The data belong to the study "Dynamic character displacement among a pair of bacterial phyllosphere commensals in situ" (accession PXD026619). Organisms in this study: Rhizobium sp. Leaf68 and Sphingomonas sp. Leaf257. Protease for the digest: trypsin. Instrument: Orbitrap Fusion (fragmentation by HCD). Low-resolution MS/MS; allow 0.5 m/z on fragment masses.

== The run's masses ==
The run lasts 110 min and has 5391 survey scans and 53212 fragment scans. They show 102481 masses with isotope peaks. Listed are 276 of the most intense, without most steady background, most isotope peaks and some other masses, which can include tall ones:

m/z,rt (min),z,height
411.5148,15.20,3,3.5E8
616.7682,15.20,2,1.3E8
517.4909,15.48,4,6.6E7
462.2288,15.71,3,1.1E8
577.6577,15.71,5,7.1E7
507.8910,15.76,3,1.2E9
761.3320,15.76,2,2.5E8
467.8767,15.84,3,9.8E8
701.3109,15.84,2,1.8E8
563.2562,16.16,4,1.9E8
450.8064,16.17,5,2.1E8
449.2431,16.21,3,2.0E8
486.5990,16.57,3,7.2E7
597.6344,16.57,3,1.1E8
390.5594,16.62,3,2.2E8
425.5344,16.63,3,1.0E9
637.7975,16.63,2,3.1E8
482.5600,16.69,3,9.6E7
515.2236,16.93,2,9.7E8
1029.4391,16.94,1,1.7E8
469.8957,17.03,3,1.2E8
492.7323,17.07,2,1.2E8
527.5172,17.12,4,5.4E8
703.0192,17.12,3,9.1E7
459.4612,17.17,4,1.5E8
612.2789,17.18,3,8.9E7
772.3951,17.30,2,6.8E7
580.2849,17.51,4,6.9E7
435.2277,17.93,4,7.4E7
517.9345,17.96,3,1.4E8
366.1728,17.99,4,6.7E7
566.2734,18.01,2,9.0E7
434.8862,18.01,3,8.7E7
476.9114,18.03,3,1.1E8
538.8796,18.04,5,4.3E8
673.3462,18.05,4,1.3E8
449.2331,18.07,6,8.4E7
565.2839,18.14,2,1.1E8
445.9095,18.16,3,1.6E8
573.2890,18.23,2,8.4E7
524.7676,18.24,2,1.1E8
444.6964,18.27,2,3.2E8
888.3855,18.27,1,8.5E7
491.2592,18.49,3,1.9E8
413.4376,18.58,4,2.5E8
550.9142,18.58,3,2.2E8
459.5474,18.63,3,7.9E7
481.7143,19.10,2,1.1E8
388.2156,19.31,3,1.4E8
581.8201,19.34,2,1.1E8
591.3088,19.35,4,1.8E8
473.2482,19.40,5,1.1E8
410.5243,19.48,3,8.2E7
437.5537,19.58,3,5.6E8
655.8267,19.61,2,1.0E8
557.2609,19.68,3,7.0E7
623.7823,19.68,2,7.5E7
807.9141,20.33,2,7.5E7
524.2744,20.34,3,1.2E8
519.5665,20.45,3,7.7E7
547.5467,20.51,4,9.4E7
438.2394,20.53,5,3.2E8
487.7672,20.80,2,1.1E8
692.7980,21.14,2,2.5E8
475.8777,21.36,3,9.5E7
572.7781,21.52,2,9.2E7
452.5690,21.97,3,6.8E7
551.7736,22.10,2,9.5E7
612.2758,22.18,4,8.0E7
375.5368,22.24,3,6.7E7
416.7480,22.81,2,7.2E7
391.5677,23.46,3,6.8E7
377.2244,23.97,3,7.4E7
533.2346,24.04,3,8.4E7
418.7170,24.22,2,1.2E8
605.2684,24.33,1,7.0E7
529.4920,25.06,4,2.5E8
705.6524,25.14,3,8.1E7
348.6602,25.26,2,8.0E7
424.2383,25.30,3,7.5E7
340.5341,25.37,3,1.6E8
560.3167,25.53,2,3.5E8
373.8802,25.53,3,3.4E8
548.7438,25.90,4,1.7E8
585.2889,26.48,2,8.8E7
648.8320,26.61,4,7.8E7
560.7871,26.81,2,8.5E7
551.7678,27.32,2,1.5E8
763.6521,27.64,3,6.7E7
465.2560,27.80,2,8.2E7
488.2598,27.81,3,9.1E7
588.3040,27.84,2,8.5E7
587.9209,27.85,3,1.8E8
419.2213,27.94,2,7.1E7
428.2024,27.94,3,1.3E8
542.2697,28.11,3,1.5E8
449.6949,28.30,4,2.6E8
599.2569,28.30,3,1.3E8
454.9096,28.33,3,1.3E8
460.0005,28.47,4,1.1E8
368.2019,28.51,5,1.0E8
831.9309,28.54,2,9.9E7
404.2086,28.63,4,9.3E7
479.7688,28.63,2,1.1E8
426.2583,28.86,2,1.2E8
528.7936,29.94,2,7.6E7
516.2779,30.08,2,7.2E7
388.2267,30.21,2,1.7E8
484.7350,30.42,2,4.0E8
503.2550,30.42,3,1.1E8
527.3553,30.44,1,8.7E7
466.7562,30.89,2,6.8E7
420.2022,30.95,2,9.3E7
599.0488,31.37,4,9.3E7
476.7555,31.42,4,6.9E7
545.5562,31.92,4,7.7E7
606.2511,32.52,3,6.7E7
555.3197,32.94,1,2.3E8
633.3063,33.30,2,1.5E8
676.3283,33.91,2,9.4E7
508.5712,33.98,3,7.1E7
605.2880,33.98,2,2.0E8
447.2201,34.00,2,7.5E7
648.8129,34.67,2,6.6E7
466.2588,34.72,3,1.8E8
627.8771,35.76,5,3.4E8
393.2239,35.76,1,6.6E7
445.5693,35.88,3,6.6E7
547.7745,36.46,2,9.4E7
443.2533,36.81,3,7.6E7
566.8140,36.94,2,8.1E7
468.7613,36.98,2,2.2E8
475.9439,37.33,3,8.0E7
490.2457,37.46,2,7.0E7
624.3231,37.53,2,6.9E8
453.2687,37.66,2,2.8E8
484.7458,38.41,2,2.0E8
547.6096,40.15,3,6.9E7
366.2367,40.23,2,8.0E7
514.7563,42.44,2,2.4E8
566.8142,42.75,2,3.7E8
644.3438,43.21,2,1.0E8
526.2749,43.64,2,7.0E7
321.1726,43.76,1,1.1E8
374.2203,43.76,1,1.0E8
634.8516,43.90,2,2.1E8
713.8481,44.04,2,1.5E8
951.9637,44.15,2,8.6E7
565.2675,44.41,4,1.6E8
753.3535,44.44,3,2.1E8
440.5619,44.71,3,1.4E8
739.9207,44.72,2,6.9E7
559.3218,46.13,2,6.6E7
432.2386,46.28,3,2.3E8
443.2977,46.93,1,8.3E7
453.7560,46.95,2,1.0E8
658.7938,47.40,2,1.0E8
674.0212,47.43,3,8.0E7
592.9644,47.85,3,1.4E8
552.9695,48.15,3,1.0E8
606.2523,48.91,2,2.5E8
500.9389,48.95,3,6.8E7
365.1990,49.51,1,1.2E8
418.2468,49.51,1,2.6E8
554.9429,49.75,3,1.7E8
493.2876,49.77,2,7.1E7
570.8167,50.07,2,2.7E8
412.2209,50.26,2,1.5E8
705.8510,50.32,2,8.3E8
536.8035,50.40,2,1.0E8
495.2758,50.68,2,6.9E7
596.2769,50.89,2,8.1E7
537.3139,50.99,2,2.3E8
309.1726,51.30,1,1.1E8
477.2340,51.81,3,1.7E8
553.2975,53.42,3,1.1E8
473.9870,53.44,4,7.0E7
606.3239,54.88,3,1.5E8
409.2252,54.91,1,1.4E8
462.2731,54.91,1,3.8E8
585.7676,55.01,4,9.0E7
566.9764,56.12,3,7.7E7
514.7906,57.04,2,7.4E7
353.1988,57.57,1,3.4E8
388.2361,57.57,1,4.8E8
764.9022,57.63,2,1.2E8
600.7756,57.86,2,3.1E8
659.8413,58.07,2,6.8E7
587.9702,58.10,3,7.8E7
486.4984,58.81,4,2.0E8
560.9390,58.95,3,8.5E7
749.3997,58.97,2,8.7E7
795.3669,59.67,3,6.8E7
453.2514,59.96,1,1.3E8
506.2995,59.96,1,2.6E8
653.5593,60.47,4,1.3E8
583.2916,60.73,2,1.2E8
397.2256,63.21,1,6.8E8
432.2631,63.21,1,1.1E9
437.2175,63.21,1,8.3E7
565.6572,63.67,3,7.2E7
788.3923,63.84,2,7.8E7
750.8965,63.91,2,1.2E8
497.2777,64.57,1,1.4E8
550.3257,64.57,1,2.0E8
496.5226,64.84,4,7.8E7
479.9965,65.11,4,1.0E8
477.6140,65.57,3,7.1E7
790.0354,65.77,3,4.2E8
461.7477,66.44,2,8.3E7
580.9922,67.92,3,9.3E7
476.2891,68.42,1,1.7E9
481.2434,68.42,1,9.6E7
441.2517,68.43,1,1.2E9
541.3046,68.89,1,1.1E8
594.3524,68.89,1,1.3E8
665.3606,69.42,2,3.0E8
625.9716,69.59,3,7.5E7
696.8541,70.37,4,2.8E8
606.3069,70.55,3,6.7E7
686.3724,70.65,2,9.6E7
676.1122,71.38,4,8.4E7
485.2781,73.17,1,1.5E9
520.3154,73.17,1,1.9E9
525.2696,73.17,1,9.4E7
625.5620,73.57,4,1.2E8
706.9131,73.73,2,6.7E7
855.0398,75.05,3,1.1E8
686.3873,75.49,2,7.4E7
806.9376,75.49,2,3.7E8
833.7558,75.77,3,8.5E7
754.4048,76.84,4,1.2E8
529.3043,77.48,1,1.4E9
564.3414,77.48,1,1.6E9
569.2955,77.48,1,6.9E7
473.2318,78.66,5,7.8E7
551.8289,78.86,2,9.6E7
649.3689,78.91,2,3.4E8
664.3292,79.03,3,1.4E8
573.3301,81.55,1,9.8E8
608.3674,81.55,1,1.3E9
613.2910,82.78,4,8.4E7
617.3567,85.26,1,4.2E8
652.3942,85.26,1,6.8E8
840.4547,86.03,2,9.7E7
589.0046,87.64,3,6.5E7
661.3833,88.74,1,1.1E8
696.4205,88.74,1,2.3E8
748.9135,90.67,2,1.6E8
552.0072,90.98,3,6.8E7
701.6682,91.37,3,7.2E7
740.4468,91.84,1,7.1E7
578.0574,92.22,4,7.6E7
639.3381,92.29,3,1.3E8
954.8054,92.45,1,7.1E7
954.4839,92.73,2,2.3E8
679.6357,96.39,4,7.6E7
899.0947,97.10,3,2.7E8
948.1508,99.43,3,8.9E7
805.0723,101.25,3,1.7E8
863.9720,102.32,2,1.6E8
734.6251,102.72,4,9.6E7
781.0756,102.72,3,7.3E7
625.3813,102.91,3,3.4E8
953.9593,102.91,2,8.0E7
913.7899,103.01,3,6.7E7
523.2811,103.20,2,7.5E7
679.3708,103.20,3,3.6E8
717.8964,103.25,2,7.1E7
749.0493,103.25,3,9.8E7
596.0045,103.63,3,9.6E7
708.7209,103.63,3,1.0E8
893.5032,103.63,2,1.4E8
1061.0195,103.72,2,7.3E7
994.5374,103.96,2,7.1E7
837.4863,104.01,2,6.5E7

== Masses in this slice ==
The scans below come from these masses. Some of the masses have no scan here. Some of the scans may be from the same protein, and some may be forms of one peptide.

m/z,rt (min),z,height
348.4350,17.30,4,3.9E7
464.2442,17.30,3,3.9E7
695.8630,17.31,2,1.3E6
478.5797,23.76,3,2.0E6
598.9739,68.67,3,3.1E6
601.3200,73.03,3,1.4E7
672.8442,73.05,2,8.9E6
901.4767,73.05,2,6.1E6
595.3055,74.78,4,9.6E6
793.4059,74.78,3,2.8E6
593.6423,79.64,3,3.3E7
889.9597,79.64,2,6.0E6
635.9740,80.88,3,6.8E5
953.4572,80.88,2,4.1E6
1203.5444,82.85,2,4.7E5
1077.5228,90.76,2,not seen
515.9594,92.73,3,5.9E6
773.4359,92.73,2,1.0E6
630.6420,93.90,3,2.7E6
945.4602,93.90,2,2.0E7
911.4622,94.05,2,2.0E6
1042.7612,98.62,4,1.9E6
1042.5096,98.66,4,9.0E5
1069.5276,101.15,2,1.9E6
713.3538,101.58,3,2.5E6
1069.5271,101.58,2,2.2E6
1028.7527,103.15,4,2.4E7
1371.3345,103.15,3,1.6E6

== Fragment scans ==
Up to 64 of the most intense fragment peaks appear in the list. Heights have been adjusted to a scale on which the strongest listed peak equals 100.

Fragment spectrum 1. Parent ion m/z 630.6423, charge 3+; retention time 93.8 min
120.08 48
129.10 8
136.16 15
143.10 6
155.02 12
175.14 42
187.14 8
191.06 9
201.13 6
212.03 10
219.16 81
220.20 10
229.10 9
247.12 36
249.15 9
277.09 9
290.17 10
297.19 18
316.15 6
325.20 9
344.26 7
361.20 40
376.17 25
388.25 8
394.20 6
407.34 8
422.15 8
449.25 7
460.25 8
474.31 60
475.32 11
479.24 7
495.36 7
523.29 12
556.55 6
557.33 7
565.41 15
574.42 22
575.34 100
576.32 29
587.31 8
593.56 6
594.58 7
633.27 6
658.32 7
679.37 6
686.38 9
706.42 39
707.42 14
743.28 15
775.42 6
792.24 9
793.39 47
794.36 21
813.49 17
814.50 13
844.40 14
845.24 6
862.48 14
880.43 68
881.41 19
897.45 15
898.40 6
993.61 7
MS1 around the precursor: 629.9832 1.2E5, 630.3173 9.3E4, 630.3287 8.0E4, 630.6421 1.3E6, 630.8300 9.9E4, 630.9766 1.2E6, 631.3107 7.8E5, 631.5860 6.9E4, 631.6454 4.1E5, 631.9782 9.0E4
Possible identities:
- FVEFYGPGLSSMTLADR, probability 0.99
From: Aconitate hydratase (acnA, A0ABU5LTU5, Sphingomonas sanguinis)
Annotated peaks:
mz,ion
120.08,imm. F
136.16,imm. Y
175.14,y1
219.16,a2
229.10,b2-H2O
247.12,b2
290.17,y2
361.20,y3
376.17,b3
449.25,b8(2+)
474.31,y4
475.32,y4 isotope
495.36,a4
523.29,b4
557.33,y5-H2O
565.41,y11-H2O(2+)
574.42,y11(2+)
575.34,y5
576.32,y5 isotope
686.38,b5
706.42,y6
707.42,y6 isotope
743.28,b6
775.42,y7-H2O
793.39,y7
794.36,y7 isotope
813.49,y15-H2O(2+)
880.43,y8
881.41,y8 isotope
897.45,b8
898.40,b8 isotope
993.61,y9

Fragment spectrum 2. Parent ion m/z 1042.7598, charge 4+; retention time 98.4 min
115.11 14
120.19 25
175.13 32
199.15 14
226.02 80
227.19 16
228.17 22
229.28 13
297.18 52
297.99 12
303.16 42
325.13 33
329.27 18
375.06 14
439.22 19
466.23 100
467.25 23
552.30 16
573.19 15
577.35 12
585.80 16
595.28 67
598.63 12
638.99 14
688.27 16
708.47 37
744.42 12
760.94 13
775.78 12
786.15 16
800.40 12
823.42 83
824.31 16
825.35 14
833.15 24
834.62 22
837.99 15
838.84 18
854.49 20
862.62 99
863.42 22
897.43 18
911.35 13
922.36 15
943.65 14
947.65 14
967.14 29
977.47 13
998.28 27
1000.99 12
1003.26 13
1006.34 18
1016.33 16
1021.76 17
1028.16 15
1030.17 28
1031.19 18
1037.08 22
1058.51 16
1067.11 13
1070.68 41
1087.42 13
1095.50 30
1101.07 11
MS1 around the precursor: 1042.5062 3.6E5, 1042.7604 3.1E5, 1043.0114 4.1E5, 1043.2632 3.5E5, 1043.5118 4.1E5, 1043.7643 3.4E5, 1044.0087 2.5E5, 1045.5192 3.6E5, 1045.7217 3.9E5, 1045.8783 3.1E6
Possible identities:
- INPQVPVHLVIDHSVM[+15.9949]VDEFGTPQAFEDNVDLEYQR isolated at M+1, probability 0.85
From: Aconitate hydratase (acnA, A0ABU5LTU5, Sphingomonas sanguinis)
Annotated peaks:
mz,ion
120.19,imm. F
175.13,y1
228.17,b2
297.18,a3
303.16,y2
325.13,b3
466.23,y3
467.25,y3 isotope
552.30,b5
595.28,y4
708.47,y5
823.42,y6
824.31,y6 isotope
862.62,y14(2+)
922.36,y7

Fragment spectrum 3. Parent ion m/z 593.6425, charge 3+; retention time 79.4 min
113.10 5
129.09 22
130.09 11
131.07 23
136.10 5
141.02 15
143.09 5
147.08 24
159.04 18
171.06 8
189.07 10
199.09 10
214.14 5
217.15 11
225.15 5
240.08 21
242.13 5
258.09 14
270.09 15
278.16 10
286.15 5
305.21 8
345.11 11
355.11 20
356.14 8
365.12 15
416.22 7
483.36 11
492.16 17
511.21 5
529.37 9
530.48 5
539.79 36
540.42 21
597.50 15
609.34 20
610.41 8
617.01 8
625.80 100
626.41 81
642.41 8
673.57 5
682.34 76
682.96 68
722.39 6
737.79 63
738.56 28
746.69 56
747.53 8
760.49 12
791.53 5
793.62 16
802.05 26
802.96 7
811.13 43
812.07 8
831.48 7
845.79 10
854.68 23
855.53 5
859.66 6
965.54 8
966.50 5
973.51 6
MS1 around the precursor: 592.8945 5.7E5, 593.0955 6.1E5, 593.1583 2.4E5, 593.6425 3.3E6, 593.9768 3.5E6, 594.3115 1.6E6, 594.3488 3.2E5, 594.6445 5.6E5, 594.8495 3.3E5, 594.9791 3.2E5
Possible identities:
- ASEQLGDISRLPFSMK, probability 0.99
From: Aconitate hydratase (acnA, A0ABU5LTU5, Sphingomonas sanguinis)
Annotated peaks:
mz,ion
129.09,y1-H2O
131.07,a2
141.02,b2-H2O
147.08,y1
159.04,b2
270.09,b3-H2O
278.16,y2
305.21,y5(2+)
365.12,y3
416.22,b4
483.36,y8(2+)
511.21,b5-H2O
529.37,b10(2+) or b5
539.79,y9(2+)
597.50,y10(2+)
609.34,y5
610.41,y5 isotope
625.80,y11(2+)
682.34,y12(2+)
722.39,y6
746.69,y13(2+)
802.05,y14-H2O(2+)
811.13,y14(2+)
854.68,y15(2+)
965.54,y8
966.50,y8 isotope

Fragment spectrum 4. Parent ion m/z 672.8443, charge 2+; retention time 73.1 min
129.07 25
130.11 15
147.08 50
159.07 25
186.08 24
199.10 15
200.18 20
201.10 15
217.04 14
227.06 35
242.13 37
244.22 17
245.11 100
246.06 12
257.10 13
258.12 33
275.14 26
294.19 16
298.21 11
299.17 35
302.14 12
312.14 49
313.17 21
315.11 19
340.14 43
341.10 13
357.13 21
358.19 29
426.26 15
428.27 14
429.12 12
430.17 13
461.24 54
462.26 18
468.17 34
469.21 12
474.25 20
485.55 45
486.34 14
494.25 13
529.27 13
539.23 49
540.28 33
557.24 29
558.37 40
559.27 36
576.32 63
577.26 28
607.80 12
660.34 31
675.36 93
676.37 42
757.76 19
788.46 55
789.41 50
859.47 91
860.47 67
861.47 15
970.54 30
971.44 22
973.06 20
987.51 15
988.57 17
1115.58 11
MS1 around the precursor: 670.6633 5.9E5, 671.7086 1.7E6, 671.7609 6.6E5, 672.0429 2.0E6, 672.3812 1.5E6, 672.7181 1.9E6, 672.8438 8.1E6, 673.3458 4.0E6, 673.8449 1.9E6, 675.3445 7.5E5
Possible identities:
- EDIQAIVDWQK, probability 0.99
From: Aconitate hydratase (acnA, A0ABU5LTU5, Sphingomonas sanguinis)
Annotated peaks:
mz,ion
129.07,y1-H2O
147.08,y1
159.07,imm. W
217.04,a2
227.06,b2-H2O
245.11,b2
257.10,y2-H2O
275.14,y2
340.14,b3-H2O
358.19,b3
430.17,y7(2+)
461.24,y3
462.26,y3 isotope
468.17,b4-H2O
494.25,y8(2+)
529.27,a5
539.23,b5-H2O
557.24,b5
576.32,y4
577.26,y4 isotope
675.36,y5
676.37,y5 isotope
788.46,y6
859.47,y7
987.51,y8

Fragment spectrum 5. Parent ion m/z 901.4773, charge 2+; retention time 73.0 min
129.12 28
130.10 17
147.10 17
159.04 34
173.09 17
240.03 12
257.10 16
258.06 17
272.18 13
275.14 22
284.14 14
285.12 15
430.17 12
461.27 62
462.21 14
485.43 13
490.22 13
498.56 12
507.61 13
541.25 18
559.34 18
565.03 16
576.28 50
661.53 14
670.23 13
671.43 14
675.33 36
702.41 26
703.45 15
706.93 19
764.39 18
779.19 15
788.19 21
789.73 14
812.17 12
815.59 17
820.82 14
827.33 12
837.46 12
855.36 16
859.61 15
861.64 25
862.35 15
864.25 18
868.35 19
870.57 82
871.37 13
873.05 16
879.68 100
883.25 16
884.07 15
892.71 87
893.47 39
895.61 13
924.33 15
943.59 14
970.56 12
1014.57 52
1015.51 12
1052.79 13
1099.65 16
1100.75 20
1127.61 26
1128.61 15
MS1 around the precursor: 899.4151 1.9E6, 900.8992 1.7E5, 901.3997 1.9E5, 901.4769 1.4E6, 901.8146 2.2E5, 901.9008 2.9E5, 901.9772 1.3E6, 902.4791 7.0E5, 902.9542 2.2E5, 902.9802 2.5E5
Against scan 4, the neutral mass is about 457.27 Da heavier. Shared peaks include that scan's y1, y2, y3, y4, y5 and y7. Shifted by that mass: scan 4's b2 to 702.41 (b6 here), b5 to 1014.57 (b9 here).
Possible identities:
- TVTREDIQAIVDWQK, probability 0.99
From: Aconitate hydratase (acnA, A0ABU5LTU5, Sphingomonas sanguinis)
Annotated peaks:
mz,ion
129.12,y1-H2O
147.10,y1
159.04,imm. W
173.09,a2
257.10,y2-H2O
275.14,y2
284.14,b3-H2O
461.27,y3
462.21,y3 isotope
559.34,a5
576.28,y4
675.33,y5
702.41,b6
703.45,b6 isotope
859.61,y7
892.71,precursor-H2O(2+)
943.59,b8
1014.57,b9
1015.51,b9 isotope
1099.65,a10
1100.75,y9
1127.61,b10
1128.61,b10 isotope

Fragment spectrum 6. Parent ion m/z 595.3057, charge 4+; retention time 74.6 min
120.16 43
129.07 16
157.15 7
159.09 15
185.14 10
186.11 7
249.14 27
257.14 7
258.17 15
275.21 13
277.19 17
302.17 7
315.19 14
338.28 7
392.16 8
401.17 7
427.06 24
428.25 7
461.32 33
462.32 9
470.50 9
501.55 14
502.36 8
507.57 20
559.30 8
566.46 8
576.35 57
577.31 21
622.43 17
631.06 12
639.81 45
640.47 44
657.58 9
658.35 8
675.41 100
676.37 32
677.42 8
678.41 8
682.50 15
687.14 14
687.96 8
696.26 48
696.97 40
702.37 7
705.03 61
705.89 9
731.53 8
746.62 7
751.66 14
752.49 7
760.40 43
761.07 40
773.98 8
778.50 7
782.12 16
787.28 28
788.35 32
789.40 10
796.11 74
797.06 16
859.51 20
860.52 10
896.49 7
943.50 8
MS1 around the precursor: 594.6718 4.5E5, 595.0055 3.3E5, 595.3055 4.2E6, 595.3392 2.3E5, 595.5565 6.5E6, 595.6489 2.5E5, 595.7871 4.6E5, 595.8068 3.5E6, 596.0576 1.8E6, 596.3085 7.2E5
Compared with scan 5, this peptide measures about 576.25 Da heavier. Recurring here: that scan's y2, y3, y4, y5 and y7.
Possible identities:
- FEDGKTVTREDIQAIVDWQK, probability 0.99
From: Aconitate hydratase (acnA, A0ABU5LTU5, Sphingomonas sanguinis)
Annotated peaks:
mz,ion
120.16,imm. F
159.09,imm. W
249.14,a2
257.14,y2-H2O
258.17,y2-NH3
275.21,y2
277.19,b2
338.28,y5(2+)
392.16,b3
427.06,b11(3+)
461.32,y3
462.32,y3 isotope
507.57,b13(3+)
559.30,b5-H2O or y4-NH3
576.35,y4
631.06,b11-H2O(2+)
639.81,b11(2+)
675.41,y5
676.37,y5 isotope
678.41,b6
696.26,b12(2+)
760.40,b13(2+)
788.35,y6
789.40,y6 isotope
796.11,b14(2+)
859.51,y7

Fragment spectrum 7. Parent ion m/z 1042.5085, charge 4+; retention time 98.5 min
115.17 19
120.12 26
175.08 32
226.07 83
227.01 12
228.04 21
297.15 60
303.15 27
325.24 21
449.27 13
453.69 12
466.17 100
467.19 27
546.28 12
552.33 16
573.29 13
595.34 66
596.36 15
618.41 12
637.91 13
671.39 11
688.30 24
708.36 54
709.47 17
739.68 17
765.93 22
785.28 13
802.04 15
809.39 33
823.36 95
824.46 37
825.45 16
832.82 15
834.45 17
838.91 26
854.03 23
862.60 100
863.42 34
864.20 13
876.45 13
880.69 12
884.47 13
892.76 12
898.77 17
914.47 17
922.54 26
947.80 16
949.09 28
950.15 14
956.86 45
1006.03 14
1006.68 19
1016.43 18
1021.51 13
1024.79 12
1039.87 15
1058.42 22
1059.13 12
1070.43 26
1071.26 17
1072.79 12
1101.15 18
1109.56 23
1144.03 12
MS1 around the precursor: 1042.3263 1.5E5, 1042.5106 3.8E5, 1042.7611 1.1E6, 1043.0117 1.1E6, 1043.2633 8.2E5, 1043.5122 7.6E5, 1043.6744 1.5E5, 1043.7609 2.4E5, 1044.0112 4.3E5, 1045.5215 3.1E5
Possible identities:
- INPQVPVHLVIDHSVM[+15.9949]VDEFGTPQAFEDNVDLEYQR, probability 0.95
From: Aconitate hydratase (acnA, A0ABU5LTU5, Sphingomonas sanguinis)
Annotated peaks:
mz,ion
120.12,imm. F
175.08,y1
228.04,b2
297.15,a3
303.15,y2
325.24,b3
466.17,y3
467.19,y3 isotope
552.33,b5
595.34,y4
596.36,y4 isotope
708.36,y5
709.47,y5 isotope
823.36,y6
824.46,y6 isotope
862.60,y14(2+)
922.54,y7
1070.43,y18-H2O(2+) or b19(2+)
1144.03,b20(2+)

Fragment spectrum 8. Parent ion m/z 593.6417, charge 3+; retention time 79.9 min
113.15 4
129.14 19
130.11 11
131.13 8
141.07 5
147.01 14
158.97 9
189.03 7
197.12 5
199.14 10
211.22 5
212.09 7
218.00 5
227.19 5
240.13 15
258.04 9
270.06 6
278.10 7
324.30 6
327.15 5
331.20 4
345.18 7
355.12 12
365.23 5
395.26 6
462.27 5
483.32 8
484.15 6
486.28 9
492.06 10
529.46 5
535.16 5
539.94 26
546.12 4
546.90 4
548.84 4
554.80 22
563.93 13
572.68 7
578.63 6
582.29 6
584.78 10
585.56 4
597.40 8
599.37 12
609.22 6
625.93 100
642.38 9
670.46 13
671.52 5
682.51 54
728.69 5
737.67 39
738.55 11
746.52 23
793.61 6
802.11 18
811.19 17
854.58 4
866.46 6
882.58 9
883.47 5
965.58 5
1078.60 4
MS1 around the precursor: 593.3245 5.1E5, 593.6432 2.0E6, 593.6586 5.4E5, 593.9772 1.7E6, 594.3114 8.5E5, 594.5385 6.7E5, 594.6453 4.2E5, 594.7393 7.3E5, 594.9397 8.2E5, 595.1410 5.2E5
Same precursor as scan 3 and at about the same time. The peaks in common include scan 3's y8(2+), y9(2+), y10(2+), y11(2+), y12(2+), y13(2+), y14(2+) and y15(2+).
Possible identities:
- ASEQLGDISRLPFSMK, probability 0.99
From: Aconitate hydratase (acnA, A0ABU5LTU5, Sphingomonas sanguinis)
Annotated peaks:
mz,ion
129.14,y1-H2O
141.07,b2-H2O
147.01,y1
158.97,b2
270.06,b3-H2O
278.10,y2
365.23,y3
483.32,y8(2+)
539.94,y9(2+)
597.40,y10(2+)
609.22,y5
625.93,y11(2+)
682.51,y12(2+)
737.67,y13-H2O(2+)
746.52,y13(2+)
802.11,y14-H2O(2+)
811.19,y14(2+)
854.58,y15(2+)
965.58,y8
1078.60,y9

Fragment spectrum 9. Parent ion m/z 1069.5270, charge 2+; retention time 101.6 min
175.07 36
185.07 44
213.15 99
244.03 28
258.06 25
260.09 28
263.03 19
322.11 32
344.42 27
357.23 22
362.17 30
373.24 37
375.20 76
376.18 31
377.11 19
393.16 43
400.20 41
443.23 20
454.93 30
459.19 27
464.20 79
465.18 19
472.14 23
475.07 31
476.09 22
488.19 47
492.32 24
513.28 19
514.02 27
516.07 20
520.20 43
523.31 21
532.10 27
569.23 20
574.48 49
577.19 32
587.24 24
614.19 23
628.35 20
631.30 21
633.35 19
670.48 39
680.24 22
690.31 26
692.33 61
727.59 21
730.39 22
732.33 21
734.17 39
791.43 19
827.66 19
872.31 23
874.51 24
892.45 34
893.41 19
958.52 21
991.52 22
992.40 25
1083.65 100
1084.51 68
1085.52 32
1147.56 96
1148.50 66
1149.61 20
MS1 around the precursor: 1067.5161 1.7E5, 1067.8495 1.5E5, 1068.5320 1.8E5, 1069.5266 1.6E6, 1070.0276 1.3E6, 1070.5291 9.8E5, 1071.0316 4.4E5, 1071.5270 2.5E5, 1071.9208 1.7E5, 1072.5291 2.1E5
Possible identities:
- VLMQDFTGVPC[+57.0215]VVDLAAM[+15.9949]R, probability 0.99
From: Aconitate hydratase (acnA, A0ABU5LTU5, Sphingomonas sanguinis)
Annotated peaks:
mz,ion
175.07,y1
185.07,a2
213.15,b2
322.11,y2
375.20,y3-H2O
393.16,y3
464.20,y4
465.18,y4 isotope
472.14,b4
569.23,b5-H2O
574.48,y10(2+)
577.19,y5
587.24,b5
692.33,y6
791.43,y7
892.45,b8
893.41,b8 isotope
991.52,b9
1147.56,y10
1148.50,y10 isotope

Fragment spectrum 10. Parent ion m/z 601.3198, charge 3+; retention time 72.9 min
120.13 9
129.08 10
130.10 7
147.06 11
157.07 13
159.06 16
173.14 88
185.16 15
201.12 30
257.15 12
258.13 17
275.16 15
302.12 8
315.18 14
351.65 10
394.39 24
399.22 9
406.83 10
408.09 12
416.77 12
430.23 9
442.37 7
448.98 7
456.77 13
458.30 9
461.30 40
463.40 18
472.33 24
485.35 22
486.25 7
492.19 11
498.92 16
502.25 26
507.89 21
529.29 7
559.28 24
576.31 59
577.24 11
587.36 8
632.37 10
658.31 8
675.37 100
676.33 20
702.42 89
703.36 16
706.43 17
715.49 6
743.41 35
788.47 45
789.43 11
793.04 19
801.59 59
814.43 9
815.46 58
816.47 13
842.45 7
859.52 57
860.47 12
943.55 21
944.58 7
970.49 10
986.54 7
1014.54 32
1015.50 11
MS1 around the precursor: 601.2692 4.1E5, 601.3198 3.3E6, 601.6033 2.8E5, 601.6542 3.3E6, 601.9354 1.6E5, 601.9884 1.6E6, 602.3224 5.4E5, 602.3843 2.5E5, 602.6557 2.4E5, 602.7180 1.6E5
The same neutral mass as scan 5, at another charge and at about the same time. Recurring here: scan 5's b8, b9, y1, y2, y3, y4, y5 and y7.
Possible identities:
- TVTREDIQAIVDWQK, probability 0.99
From: Aconitate hydratase (acnA, A0ABU5LTU5, Sphingomonas sanguinis)
Annotated peaks:
mz,ion
147.06,y1
159.06,imm. W
173.14,a2
201.12,b2
257.15,y2-H2O
258.13,y2-NH3
275.16,y2
302.12,b3
351.65,b6(2+)
399.22,b7-H2O(2+)
430.23,y7(2+)
458.30,b4
461.30,y3
463.40,b8-H2O(2+)
472.33,b8(2+)
498.92,b9-H2O(2+)
507.89,b9(2+)
559.28,y4-NH3 or a5
576.31,y4
577.24,y4 isotope
587.36,b5
658.31,y5-NH3
675.37,y5
676.33,y5 isotope
702.42,b6
703.36,b6 isotope
788.47,y6
789.43,y6 isotope
801.59,y13(2+)
815.46,b7
816.47,b7 isotope
859.52,y7
860.47,y7 isotope
943.55,b8
944.58,b8 isotope
970.49,y8-NH3
986.54,a9
1014.54,b9
1015.50,b9 isotope

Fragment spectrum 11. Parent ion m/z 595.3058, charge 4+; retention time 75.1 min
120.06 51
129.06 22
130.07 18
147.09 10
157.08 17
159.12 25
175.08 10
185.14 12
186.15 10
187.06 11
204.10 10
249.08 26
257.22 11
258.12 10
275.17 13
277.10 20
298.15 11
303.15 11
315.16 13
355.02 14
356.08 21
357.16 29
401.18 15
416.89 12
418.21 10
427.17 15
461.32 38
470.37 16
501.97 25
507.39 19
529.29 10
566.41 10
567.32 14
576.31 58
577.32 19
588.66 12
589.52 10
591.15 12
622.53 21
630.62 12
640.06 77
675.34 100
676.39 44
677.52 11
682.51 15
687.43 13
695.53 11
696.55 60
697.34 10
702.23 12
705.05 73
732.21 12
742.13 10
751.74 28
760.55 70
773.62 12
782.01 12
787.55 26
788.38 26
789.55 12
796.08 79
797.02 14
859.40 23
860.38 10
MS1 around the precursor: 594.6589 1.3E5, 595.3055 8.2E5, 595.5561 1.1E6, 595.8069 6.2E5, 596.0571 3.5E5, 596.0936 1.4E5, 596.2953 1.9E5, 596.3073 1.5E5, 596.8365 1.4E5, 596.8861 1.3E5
The same precursor as scan 6. Recurring here: scan 6's b13(2+), b14(2+), y2, y3, y4, y5, y6 and y7.
Possible identities:
- FEDGKTVTREDIQAIVDWQK, probability 0.99
From: Aconitate hydratase (acnA, A0ABU5LTU5, Sphingomonas sanguinis)
Annotated peaks:
mz,ion
120.06,imm. F
129.06,y1-H2O
147.09,y1
159.12,imm. W
249.08,a2
275.17,y2
277.10,b2
461.32,y3
576.31,y4
640.06,b11(2+) or b17(3+)
675.34,y5
676.39,y5 isotope
696.55,b12(2+)
760.55,b13(2+)
788.38,y6
789.55,y6 isotope
796.08,b14(2+)
859.40,y7

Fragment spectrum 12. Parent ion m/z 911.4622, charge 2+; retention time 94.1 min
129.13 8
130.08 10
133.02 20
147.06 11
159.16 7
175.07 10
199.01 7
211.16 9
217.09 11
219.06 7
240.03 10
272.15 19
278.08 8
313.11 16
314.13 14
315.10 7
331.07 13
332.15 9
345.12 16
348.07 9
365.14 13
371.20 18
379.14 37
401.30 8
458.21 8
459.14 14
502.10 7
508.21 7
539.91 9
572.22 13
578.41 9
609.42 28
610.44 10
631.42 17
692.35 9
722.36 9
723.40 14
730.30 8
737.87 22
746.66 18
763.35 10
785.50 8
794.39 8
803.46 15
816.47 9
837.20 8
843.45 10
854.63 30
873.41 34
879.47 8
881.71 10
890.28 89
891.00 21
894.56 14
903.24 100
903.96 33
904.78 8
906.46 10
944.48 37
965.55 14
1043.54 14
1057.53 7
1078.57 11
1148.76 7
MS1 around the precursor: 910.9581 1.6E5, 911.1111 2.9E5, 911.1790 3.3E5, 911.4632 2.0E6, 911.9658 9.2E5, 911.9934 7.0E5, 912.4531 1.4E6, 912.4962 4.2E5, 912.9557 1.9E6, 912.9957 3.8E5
Against scan 3, the neutral mass is about 43.00 Da heavier. Shared peaks include that scan's y2, y3, y5, y6, y8, y9(2+), y13(2+) and y15(2+). Moved by the same mass: scan 3's b4 to 459.14.
Possible identities:
- [+43.0058]-ASEQLGDISRLPFSMK, probability 0.90
From: Aconitate hydratase (acnA, A0ABU5LTU5, Sphingomonas sanguinis)
Annotated peaks:
mz,ion
129.13,y1-H2O
130.08,y1-NH3
147.06,y1
278.08,y2
313.11,b3-H2O
331.07,b3
365.14,y3
459.14,b4
539.91,y9(2+)
572.22,b5
609.42,y5
610.44,y5 isotope
722.36,y6
746.66,y13(2+)
854.63,y15(2+)
944.48,b9
965.55,y8
1078.57,y9

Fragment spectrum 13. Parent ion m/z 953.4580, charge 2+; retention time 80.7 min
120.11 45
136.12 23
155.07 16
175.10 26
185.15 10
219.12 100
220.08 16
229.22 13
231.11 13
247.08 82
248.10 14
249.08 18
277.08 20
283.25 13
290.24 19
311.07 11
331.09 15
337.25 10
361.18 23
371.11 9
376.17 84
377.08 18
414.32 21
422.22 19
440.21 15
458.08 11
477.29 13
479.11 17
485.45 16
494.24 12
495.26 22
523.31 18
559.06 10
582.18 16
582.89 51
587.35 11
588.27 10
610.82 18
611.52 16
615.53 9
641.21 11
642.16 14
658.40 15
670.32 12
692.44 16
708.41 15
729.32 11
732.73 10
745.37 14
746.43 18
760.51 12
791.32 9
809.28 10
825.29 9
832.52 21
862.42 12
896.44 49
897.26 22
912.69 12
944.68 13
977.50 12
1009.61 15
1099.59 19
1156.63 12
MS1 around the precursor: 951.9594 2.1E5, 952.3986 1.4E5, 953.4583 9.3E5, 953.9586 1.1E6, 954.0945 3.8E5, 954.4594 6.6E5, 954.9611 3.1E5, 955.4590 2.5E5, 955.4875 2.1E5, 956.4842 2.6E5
Against scan 1, this peptide measures about 16.00 Da heavier. Recurring here: that scan's b2, b3, b4, y1, y2 and y3. Moved by the same mass: scan 1's y7 to 809.28, y8 to 896.44, y9 to 1009.61.
Possible identities:
- FVEFYGPGLSSM[+15.9949]TLADR, probability 0.99
From: Aconitate hydratase (acnA, A0ABU5LTU5, Sphingomonas sanguinis)
Annotated peaks:
mz,ion
136.12,imm. Y
175.10,y1
219.12,a2
229.22,b2-H2O
247.08,b2
290.24,y2
361.18,y3
376.17,b3
377.08,b3 isotope
495.26,a4
523.31,b4
610.82,y12(2+)
658.40,a5
692.44,y13(2+)
791.32,y7-H2O
809.28,y7
896.44,y8
897.26,y8 isotope
944.68,precursor-H2O(2+)
1009.61,y9

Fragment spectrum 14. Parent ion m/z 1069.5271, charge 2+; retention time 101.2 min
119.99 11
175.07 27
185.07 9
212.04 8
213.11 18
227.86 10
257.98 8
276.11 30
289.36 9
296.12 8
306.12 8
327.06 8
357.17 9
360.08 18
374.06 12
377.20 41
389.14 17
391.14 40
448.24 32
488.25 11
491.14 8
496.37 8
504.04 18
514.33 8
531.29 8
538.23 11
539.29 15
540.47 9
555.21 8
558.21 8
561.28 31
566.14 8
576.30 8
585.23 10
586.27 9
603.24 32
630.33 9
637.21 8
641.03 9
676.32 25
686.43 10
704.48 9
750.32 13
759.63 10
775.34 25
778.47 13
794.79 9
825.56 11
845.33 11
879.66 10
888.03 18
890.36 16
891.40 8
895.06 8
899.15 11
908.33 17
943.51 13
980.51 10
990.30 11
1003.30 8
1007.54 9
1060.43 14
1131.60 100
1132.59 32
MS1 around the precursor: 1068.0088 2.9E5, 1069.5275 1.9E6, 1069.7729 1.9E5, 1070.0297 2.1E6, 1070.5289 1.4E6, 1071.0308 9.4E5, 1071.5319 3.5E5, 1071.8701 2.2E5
Possible identities:
- VLM[+15.9949]QDFTGVPC[+57.0215]VVDLAAMR, probability 0.99
From: Aconitate hydratase (acnA, A0ABU5LTU5, Sphingomonas sanguinis)
Annotated peaks:
mz,ion
119.99,imm. F
175.07,y1
185.07,a2
213.11,b2
306.12,y2
360.08,b3
377.20,y3
448.24,y4
488.25,b4
561.28,y5
566.14,y10(2+)
585.23,b5-H2O
603.24,b5
676.32,y6
750.32,b6
775.34,y7
890.36,b8-H2O
908.33,b8
1007.54,b9
1060.43,precursor-H2O(2+)
1131.60,y10
1132.59,y10 isotope

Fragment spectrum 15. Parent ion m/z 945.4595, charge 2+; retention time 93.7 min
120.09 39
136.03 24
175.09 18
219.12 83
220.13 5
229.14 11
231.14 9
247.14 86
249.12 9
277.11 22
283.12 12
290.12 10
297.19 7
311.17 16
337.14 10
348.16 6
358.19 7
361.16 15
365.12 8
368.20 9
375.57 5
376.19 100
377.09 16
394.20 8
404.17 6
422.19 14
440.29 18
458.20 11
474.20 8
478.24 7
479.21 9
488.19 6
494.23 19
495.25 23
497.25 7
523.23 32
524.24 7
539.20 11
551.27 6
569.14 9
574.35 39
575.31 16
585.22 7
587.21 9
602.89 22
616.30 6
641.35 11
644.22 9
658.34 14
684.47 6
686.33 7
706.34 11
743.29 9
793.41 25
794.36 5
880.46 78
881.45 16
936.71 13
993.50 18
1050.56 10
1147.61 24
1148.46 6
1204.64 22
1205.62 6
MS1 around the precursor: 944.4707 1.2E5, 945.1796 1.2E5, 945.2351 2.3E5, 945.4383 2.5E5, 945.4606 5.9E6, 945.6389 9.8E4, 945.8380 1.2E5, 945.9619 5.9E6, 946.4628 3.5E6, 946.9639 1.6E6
Same neutral mass as scan 1, in a different charge state and at about the same time. The peaks in common include scan 1's y3, y4, y5, y6, y7, y8, y9 and y11(2+).
Possible identities:
- FVEFYGPGLSSMTLADR, probability 0.99
From: Aconitate hydratase (acnA, A0ABU5LTU5, Sphingomonas sanguinis)
Annotated peaks:
mz,ion
136.03,imm. Y
175.09,y1
219.12,a2
229.14,b2-H2O
247.14,b2
290.12,y2
348.16,a3
358.19,b3-H2O
361.16,y3
376.19,b3
377.09,b3 isotope
474.20,y4
495.25,a4
497.25,y9(2+)
523.23,b4
524.24,b4 isotope
574.35,y11(2+)
575.31,y5
602.89,y12(2+)
658.34,a5
684.47,y13(2+)
686.33,b5
706.34,y6
743.29,b6
793.41,y7
794.36,y7 isotope
880.46,y8
881.45,y8 isotope
936.71,precursor-H2O(2+)
993.50,y9
1050.56,y10
1147.61,y11
1148.46,y11 isotope
1204.64,y12
1205.62,y12 isotope

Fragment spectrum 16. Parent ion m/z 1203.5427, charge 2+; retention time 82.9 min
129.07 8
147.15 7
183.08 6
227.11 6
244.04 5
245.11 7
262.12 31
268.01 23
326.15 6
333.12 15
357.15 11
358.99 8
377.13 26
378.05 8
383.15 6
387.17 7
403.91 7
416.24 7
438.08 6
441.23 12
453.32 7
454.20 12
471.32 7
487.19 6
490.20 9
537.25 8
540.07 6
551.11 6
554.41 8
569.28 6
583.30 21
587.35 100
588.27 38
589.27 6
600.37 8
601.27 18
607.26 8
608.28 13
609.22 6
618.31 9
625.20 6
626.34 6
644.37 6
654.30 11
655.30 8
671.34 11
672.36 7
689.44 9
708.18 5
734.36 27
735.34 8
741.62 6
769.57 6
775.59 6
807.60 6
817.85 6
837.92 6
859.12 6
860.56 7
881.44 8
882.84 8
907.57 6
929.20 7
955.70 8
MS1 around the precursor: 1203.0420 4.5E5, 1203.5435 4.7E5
Possible identities:
- ATIANM[+15.9949]APEYGATC[+57.0215]GFFPIDDK isolated at M+1, probability 0.99
From: Aconitate hydratase (acnA, A0ABU5LTU5, Sphingomonas sanguinis)
Annotated peaks:
mz,ion
129.07,y1-H2O
147.15,y1
244.04,y2-H2O
245.11,y2-NH3
262.12,y2
268.01,b3-H2O
357.15,b4
377.13,y3
378.05,y3 isotope
453.32,b5-H2O
454.20,b5-NH3
471.32,b5
490.20,y4
569.28,y5-H2O
587.35,y5
588.27,y5 isotope
600.37,b6-H2O
601.27,b6-NH3
618.31,b6
671.34,b7-H2O
689.44,b7
734.36,y6
735.34,y6 isotope
881.44,y7

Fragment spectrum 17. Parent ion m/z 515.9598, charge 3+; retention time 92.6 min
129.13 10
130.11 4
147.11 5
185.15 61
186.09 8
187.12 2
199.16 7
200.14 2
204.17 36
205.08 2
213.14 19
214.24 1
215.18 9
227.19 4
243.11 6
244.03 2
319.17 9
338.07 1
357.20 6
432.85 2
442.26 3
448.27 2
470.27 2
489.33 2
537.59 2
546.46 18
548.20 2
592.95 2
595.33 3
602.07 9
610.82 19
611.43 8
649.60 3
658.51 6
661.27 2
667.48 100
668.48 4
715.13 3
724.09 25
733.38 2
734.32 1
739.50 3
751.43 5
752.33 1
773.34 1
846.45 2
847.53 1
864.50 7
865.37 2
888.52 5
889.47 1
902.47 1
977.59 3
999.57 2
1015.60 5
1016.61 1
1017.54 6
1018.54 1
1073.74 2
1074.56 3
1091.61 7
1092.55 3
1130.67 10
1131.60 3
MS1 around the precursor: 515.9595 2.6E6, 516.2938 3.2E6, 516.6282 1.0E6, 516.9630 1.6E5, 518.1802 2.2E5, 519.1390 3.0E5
Possible identities:
- VLLENLLRFEDGK, probability 0.99
From: Aconitate hydratase (acnA, A0ABU5LTU5, Sphingomonas sanguinis)
Annotated peaks:
mz,ion
129.13,y1-H2O
147.11,y1
185.15,a2
204.17,y2
213.14,b2
319.17,y3
489.33,y8(2+)
546.46,y9(2+)
595.33,y5
602.07,y10-H2O(2+)
610.82,y10(2+)
658.51,y11-H2O(2+)
667.48,y11(2+)
724.09,y12(2+)
751.43,y6
752.33,y6 isotope
846.45,y7-H2O
847.53,y7-H2O isotope
864.50,y7
865.37,y7 isotope
977.59,y8
1074.56,y9-NH3
1091.61,y9
1092.55,y9 isotope

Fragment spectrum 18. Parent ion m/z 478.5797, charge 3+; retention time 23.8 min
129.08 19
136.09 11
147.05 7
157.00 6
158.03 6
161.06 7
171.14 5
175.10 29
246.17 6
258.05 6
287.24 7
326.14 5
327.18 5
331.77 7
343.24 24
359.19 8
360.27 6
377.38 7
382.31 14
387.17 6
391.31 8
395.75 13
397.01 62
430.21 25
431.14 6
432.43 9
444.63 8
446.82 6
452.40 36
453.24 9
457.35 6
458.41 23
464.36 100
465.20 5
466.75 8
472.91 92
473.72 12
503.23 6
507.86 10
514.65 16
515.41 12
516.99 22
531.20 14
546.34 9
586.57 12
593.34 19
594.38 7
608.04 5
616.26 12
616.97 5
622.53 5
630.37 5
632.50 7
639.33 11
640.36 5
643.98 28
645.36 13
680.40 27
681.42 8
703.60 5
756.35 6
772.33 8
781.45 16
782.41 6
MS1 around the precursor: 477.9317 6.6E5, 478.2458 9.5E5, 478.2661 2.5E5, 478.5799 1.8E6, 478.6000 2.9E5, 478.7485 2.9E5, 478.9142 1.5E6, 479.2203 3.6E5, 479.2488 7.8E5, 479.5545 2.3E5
Possible identities:
- [+43.0058]-SDREIQYRPAR, probability 0.35
From: Aconitate hydratase (acnA, A0ABU5LTU5, Sphingomonas sanguinis), if the peptide is right
Annotated peaks:
mz,ion
136.09,imm. Y
158.03,y1-NH3
175.10,y1
326.14,y3-NH3
331.77,y5(2+)
343.24,y3
395.75,y6(2+)
397.01,y9(3+) or b9(3+)
452.40,y7(2+)
472.91,precursor-H2O(3+)
516.99,y8(2+)
531.20,b4
546.34,b8(2+)
630.37,b10(2+)
772.33,b6

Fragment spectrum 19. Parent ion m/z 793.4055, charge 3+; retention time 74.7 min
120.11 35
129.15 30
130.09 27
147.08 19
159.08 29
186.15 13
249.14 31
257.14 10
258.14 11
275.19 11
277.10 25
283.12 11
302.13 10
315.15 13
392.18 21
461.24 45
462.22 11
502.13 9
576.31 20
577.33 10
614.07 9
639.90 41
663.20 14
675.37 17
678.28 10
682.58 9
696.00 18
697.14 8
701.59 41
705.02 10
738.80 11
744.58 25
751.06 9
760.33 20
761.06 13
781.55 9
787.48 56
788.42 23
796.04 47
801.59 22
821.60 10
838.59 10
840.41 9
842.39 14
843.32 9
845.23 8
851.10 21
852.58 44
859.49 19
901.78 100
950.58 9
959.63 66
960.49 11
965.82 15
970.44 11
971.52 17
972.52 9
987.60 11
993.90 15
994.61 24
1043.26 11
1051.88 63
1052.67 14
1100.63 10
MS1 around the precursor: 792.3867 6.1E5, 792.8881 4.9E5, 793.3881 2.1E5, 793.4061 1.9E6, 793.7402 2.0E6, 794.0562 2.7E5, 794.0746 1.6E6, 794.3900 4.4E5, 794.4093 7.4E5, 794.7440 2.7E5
Same neutral mass as scan 11, in a different charge state and at about the same time. The peaks in common include scan 11's b14(2+), y1, y2, y3, y4, y5, y6 and y7.
Possible identities:
- FEDGKTVTREDIQAIVDWQK, probability 0.99
From: Aconitate hydratase (acnA, A0ABU5LTU5, Sphingomonas sanguinis)
Annotated peaks:
mz,ion
120.11,imm. F
129.15,y1-H2O
147.08,y1
159.08,imm. W
249.14,a2
257.14,y2-H2O
258.14,y2-NH3
275.19,y2
277.10,b2
392.18,b3
461.24,y3
462.22,y3 isotope
576.31,y4
639.90,b11(2+)
675.37,y5
678.28,b6
701.59,y18(3+)
751.06,y12(2+)
760.33,b13(2+) or b7-NH3
787.48,precursor-H2O(3+)
788.42,y6
796.04,b14(2+)
801.59,y13(2+)
851.10,y14(2+)
852.58,b15(2+)
859.49,y7
901.78,y15(2+) or b16(2+)
950.58,b17-H2O(2+)
959.63,b17(2+)
965.82,y16(2+)
987.60,y8
993.90,y17(2+)
1051.88,y18(2+)
1100.63,y9

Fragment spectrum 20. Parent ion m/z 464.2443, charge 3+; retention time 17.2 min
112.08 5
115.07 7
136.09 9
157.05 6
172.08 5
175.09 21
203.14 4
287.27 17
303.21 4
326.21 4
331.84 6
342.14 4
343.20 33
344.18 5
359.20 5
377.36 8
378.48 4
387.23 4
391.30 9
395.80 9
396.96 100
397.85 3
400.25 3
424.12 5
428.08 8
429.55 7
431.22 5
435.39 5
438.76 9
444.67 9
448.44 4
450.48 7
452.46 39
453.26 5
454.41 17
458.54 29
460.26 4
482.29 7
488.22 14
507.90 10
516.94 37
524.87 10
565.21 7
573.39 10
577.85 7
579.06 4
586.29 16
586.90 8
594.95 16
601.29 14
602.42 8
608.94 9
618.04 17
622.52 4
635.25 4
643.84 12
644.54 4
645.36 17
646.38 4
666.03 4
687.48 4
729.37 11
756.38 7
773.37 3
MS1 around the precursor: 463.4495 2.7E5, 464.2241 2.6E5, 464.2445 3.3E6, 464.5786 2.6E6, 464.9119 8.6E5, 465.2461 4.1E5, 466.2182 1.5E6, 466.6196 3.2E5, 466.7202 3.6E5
Possible identities:
- SDREIQYRPAR, probability 0.99
From: Aconitate hydratase (acnA, A0ABU5LTU5, Sphingomonas sanguinis)
Annotated peaks:
mz,ion
136.09,imm. Y
175.09,y1
203.14,b2
326.21,y3-NH3
331.84,y5(2+)
342.14,b3-NH3
343.20,y3
359.20,b3
395.80,y6(2+)
396.96,y9(3+)
452.46,y7(2+)
458.54,precursor-H2O(3+)
482.29,y4-NH3
488.22,b4
507.90,y8-H2O(2+)
516.94,y8(2+)
524.87,b8(2+)
573.39,b9(2+)
594.95,y9(2+)
601.29,b5
608.94,b10(2+)
645.36,y5-NH3
646.38,y5-NH3 isotope
729.37,b6

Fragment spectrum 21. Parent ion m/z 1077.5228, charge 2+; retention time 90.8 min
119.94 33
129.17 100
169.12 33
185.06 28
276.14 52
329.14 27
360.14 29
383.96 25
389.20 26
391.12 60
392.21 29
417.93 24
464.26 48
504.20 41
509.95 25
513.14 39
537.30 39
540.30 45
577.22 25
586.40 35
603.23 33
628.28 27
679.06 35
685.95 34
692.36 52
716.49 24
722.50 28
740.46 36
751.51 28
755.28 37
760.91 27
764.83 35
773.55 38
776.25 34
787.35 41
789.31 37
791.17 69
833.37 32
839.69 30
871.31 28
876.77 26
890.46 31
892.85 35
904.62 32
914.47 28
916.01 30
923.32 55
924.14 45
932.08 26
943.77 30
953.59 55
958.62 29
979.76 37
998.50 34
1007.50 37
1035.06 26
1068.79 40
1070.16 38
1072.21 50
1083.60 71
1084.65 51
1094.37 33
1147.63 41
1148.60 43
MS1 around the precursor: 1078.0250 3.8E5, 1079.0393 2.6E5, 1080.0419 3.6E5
Relative to scan 14, the neutral mass is about 15.99 Da heavier. The peaks in common include scan 14's b3, b5 and b9. Moved by the same mass: that scan's y4 to 464.26, y5 to 577.22, y6 to 692.36, y10 to 1147.63.
Possible identities:
- VLM[+15.9949]QDFTGVPC[+57.0215]VVDLAAM[+15.9949]R, probability 0.90
From: Aconitate hydratase (acnA, A0ABU5LTU5, Sphingomonas sanguinis)
Annotated peaks:
mz,ion
185.06,a2
360.14,b3
464.26,y4
577.22,y5
603.23,b5
692.36,y6
722.50,a6
833.37,b7-H2O
890.46,y8
1007.50,b9
1068.79,precursor-H2O(2+)
1147.63,y10

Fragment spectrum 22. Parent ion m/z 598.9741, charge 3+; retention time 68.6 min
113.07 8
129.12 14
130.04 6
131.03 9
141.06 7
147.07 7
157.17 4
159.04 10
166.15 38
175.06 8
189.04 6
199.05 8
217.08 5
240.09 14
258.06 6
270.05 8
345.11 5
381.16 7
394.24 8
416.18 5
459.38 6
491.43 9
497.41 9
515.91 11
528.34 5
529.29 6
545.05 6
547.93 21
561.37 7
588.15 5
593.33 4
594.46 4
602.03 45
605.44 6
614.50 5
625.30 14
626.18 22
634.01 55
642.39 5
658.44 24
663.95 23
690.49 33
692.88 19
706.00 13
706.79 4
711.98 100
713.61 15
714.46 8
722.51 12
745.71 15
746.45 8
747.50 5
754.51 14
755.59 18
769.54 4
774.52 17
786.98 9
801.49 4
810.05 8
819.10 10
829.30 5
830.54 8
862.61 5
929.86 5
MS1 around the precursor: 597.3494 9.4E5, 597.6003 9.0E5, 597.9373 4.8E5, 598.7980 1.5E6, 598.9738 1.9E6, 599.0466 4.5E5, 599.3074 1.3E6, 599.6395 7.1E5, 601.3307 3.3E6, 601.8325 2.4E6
Against scan 3, this peptide measures about 15.99 Da heavier. Shared peaks include that scan's b2, b4 and y1. Moved by the same mass, divided by the ion's charge: that scan's y3 to 381.16, y5 to 625.30, y8(2+) to 491.43, y9(2+) to 547.93, y10(2+) to 605.44.
Possible identities:
- ASEQLGDISRLPFSM[+15.9949]K, probability 0.99
From: Aconitate hydratase (acnA, A0ABU5LTU5, Sphingomonas sanguinis)
Annotated peaks:
mz,ion
129.12,y1-H2O
131.03,a2
141.06,b2-H2O
147.07,y1
159.04,b2
270.05,b3-H2O
381.16,y3
416.18,b4
491.43,y8(2+)
528.34,y4
547.93,y9(2+)
605.44,y10(2+)
625.30,y5
634.01,y11(2+)
690.49,y12(2+)
754.51,y13(2+)
819.10,y14(2+)
862.61,y15(2+)

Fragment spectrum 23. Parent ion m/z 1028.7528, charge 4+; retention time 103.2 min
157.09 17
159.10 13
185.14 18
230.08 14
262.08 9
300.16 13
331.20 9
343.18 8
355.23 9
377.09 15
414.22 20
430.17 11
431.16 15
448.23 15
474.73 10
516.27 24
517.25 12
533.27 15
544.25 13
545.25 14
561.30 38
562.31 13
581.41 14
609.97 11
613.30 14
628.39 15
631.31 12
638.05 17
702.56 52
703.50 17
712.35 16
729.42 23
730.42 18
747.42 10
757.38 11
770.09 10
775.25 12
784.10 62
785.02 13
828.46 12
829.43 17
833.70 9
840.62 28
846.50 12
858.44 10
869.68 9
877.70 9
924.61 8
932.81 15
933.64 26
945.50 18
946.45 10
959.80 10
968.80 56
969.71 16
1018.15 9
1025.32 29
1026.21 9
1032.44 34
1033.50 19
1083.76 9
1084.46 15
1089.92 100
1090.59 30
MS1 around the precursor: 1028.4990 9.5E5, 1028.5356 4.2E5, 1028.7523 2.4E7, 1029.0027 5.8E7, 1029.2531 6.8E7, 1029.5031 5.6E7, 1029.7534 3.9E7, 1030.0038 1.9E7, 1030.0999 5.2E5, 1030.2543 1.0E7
Possible identities:
- ALDNFSVVPPGTGIC[+57.0215]HQVNLEYIGQAIWSSTESGEHAK, probability 0.90
From: Aconitate hydratase (acnA, A0ABU5LTU5, Sphingomonas sanguinis)
Annotated peaks:
mz,ion
157.09,a2
159.10,imm. W
185.14,b2
300.16,b3
355.23,y3
414.22,b4
533.27,a5
544.25,b5-NH3
561.30,b5
562.31,b5 isotope
609.97,y11(2+)
628.39,y6
631.31,b6-NH3
747.42,b7
757.38,y7
828.46,b8-H2O
829.43,b8-NH3
833.70,b16(2+)
846.50,b8
858.44,y8
945.50,y9
946.45,y9 isotope
1032.44,y10
1033.50,y10 isotope
1089.92,y30(3+)

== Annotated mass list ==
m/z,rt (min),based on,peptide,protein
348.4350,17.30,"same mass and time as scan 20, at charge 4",SDREIQYRPAR,acnA
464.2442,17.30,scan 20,SDREIQYRPAR,acnA
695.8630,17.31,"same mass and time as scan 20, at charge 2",SDREIQYRPAR,acnA
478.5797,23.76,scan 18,[+43.0058]-SDREIQYRPAR (only a guess),"acnA, if the peptide is right"
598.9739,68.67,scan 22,ASEQLGDISRLPFSM[+15.9949]K,acnA
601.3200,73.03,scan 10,TVTREDIQAIVDWQK,acnA
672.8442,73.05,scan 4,EDIQAIVDWQK,acnA
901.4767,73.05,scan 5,TVTREDIQAIVDWQK,acnA
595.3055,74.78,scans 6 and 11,FEDGKTVTREDIQAIVDWQK,acnA
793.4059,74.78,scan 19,FEDGKTVTREDIQAIVDWQK,acnA
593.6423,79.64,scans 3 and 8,ASEQLGDISRLPFSMK,acnA
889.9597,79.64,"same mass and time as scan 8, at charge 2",ASEQLGDISRLPFSMK,acnA
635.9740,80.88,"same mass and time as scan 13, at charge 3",FVEFYGPGLSSM[+15.9949]TLADR,acnA
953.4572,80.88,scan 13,FVEFYGPGLSSM[+15.9949]TLADR,acnA
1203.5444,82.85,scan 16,ATIANM[+15.9949]APEYGATC[+57.0215]GFFPIDDK isolated at M+1,acnA
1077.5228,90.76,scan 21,VLM[+15.9949]QDFTGVPC[+57.0215]VVDLAAM[+15.9949]R,acnA
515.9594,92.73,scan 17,VLLENLLRFEDGK,acnA
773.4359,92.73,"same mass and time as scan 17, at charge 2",VLLENLLRFEDGK,acnA
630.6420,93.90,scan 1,FVEFYGPGLSSMTLADR,acnA
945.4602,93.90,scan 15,FVEFYGPGLSSMTLADR,acnA
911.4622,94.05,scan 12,[+43.0058]-ASEQLGDISRLPFSMK,acnA
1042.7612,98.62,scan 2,INPQVPVHLVIDHSVM[+15.9949]VDEFGTPQAFEDNVDLEYQR isolated at M+1,acnA
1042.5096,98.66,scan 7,INPQVPVHLVIDHSVM[+15.9949]VDEFGTPQAFEDNVDLEYQR,acnA
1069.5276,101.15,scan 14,VLM[+15.9949]QDFTGVPC[+57.0215]VVDLAAMR,acnA
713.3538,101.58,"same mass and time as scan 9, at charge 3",VLMQDFTGVPC[+57.0215]VVDLAAM[+15.9949]R,acnA
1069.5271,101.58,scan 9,VLMQDFTGVPC[+57.0215]VVDLAAM[+15.9949]R,acnA
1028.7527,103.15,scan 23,ALDNFSVVPPGTGIC[+57.0215]HQVNLEYIGQAIWSSTESGEHAK,acnA
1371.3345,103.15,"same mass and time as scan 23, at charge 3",ALDNFSVVPPGTGIC[+57.0215]HQVNLEYIGQAIWSSTESGEHAK,acnA

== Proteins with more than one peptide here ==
- Scans 1, 2, 3, 4, 5, 6, 7, 8, 9, 10, 11, 12, 13, 14, 15, 16, 17, 19, 20, 21, 22 and 23: 11 peptides of Aconitate hydratase (acnA, A0ABU5LTU5, Sphingomonas sanguinis). These scans cover residues 30-73, 77-106, 119-154, 168-205 and 292-330 of its 895 residues. Scan 18 may belong here too.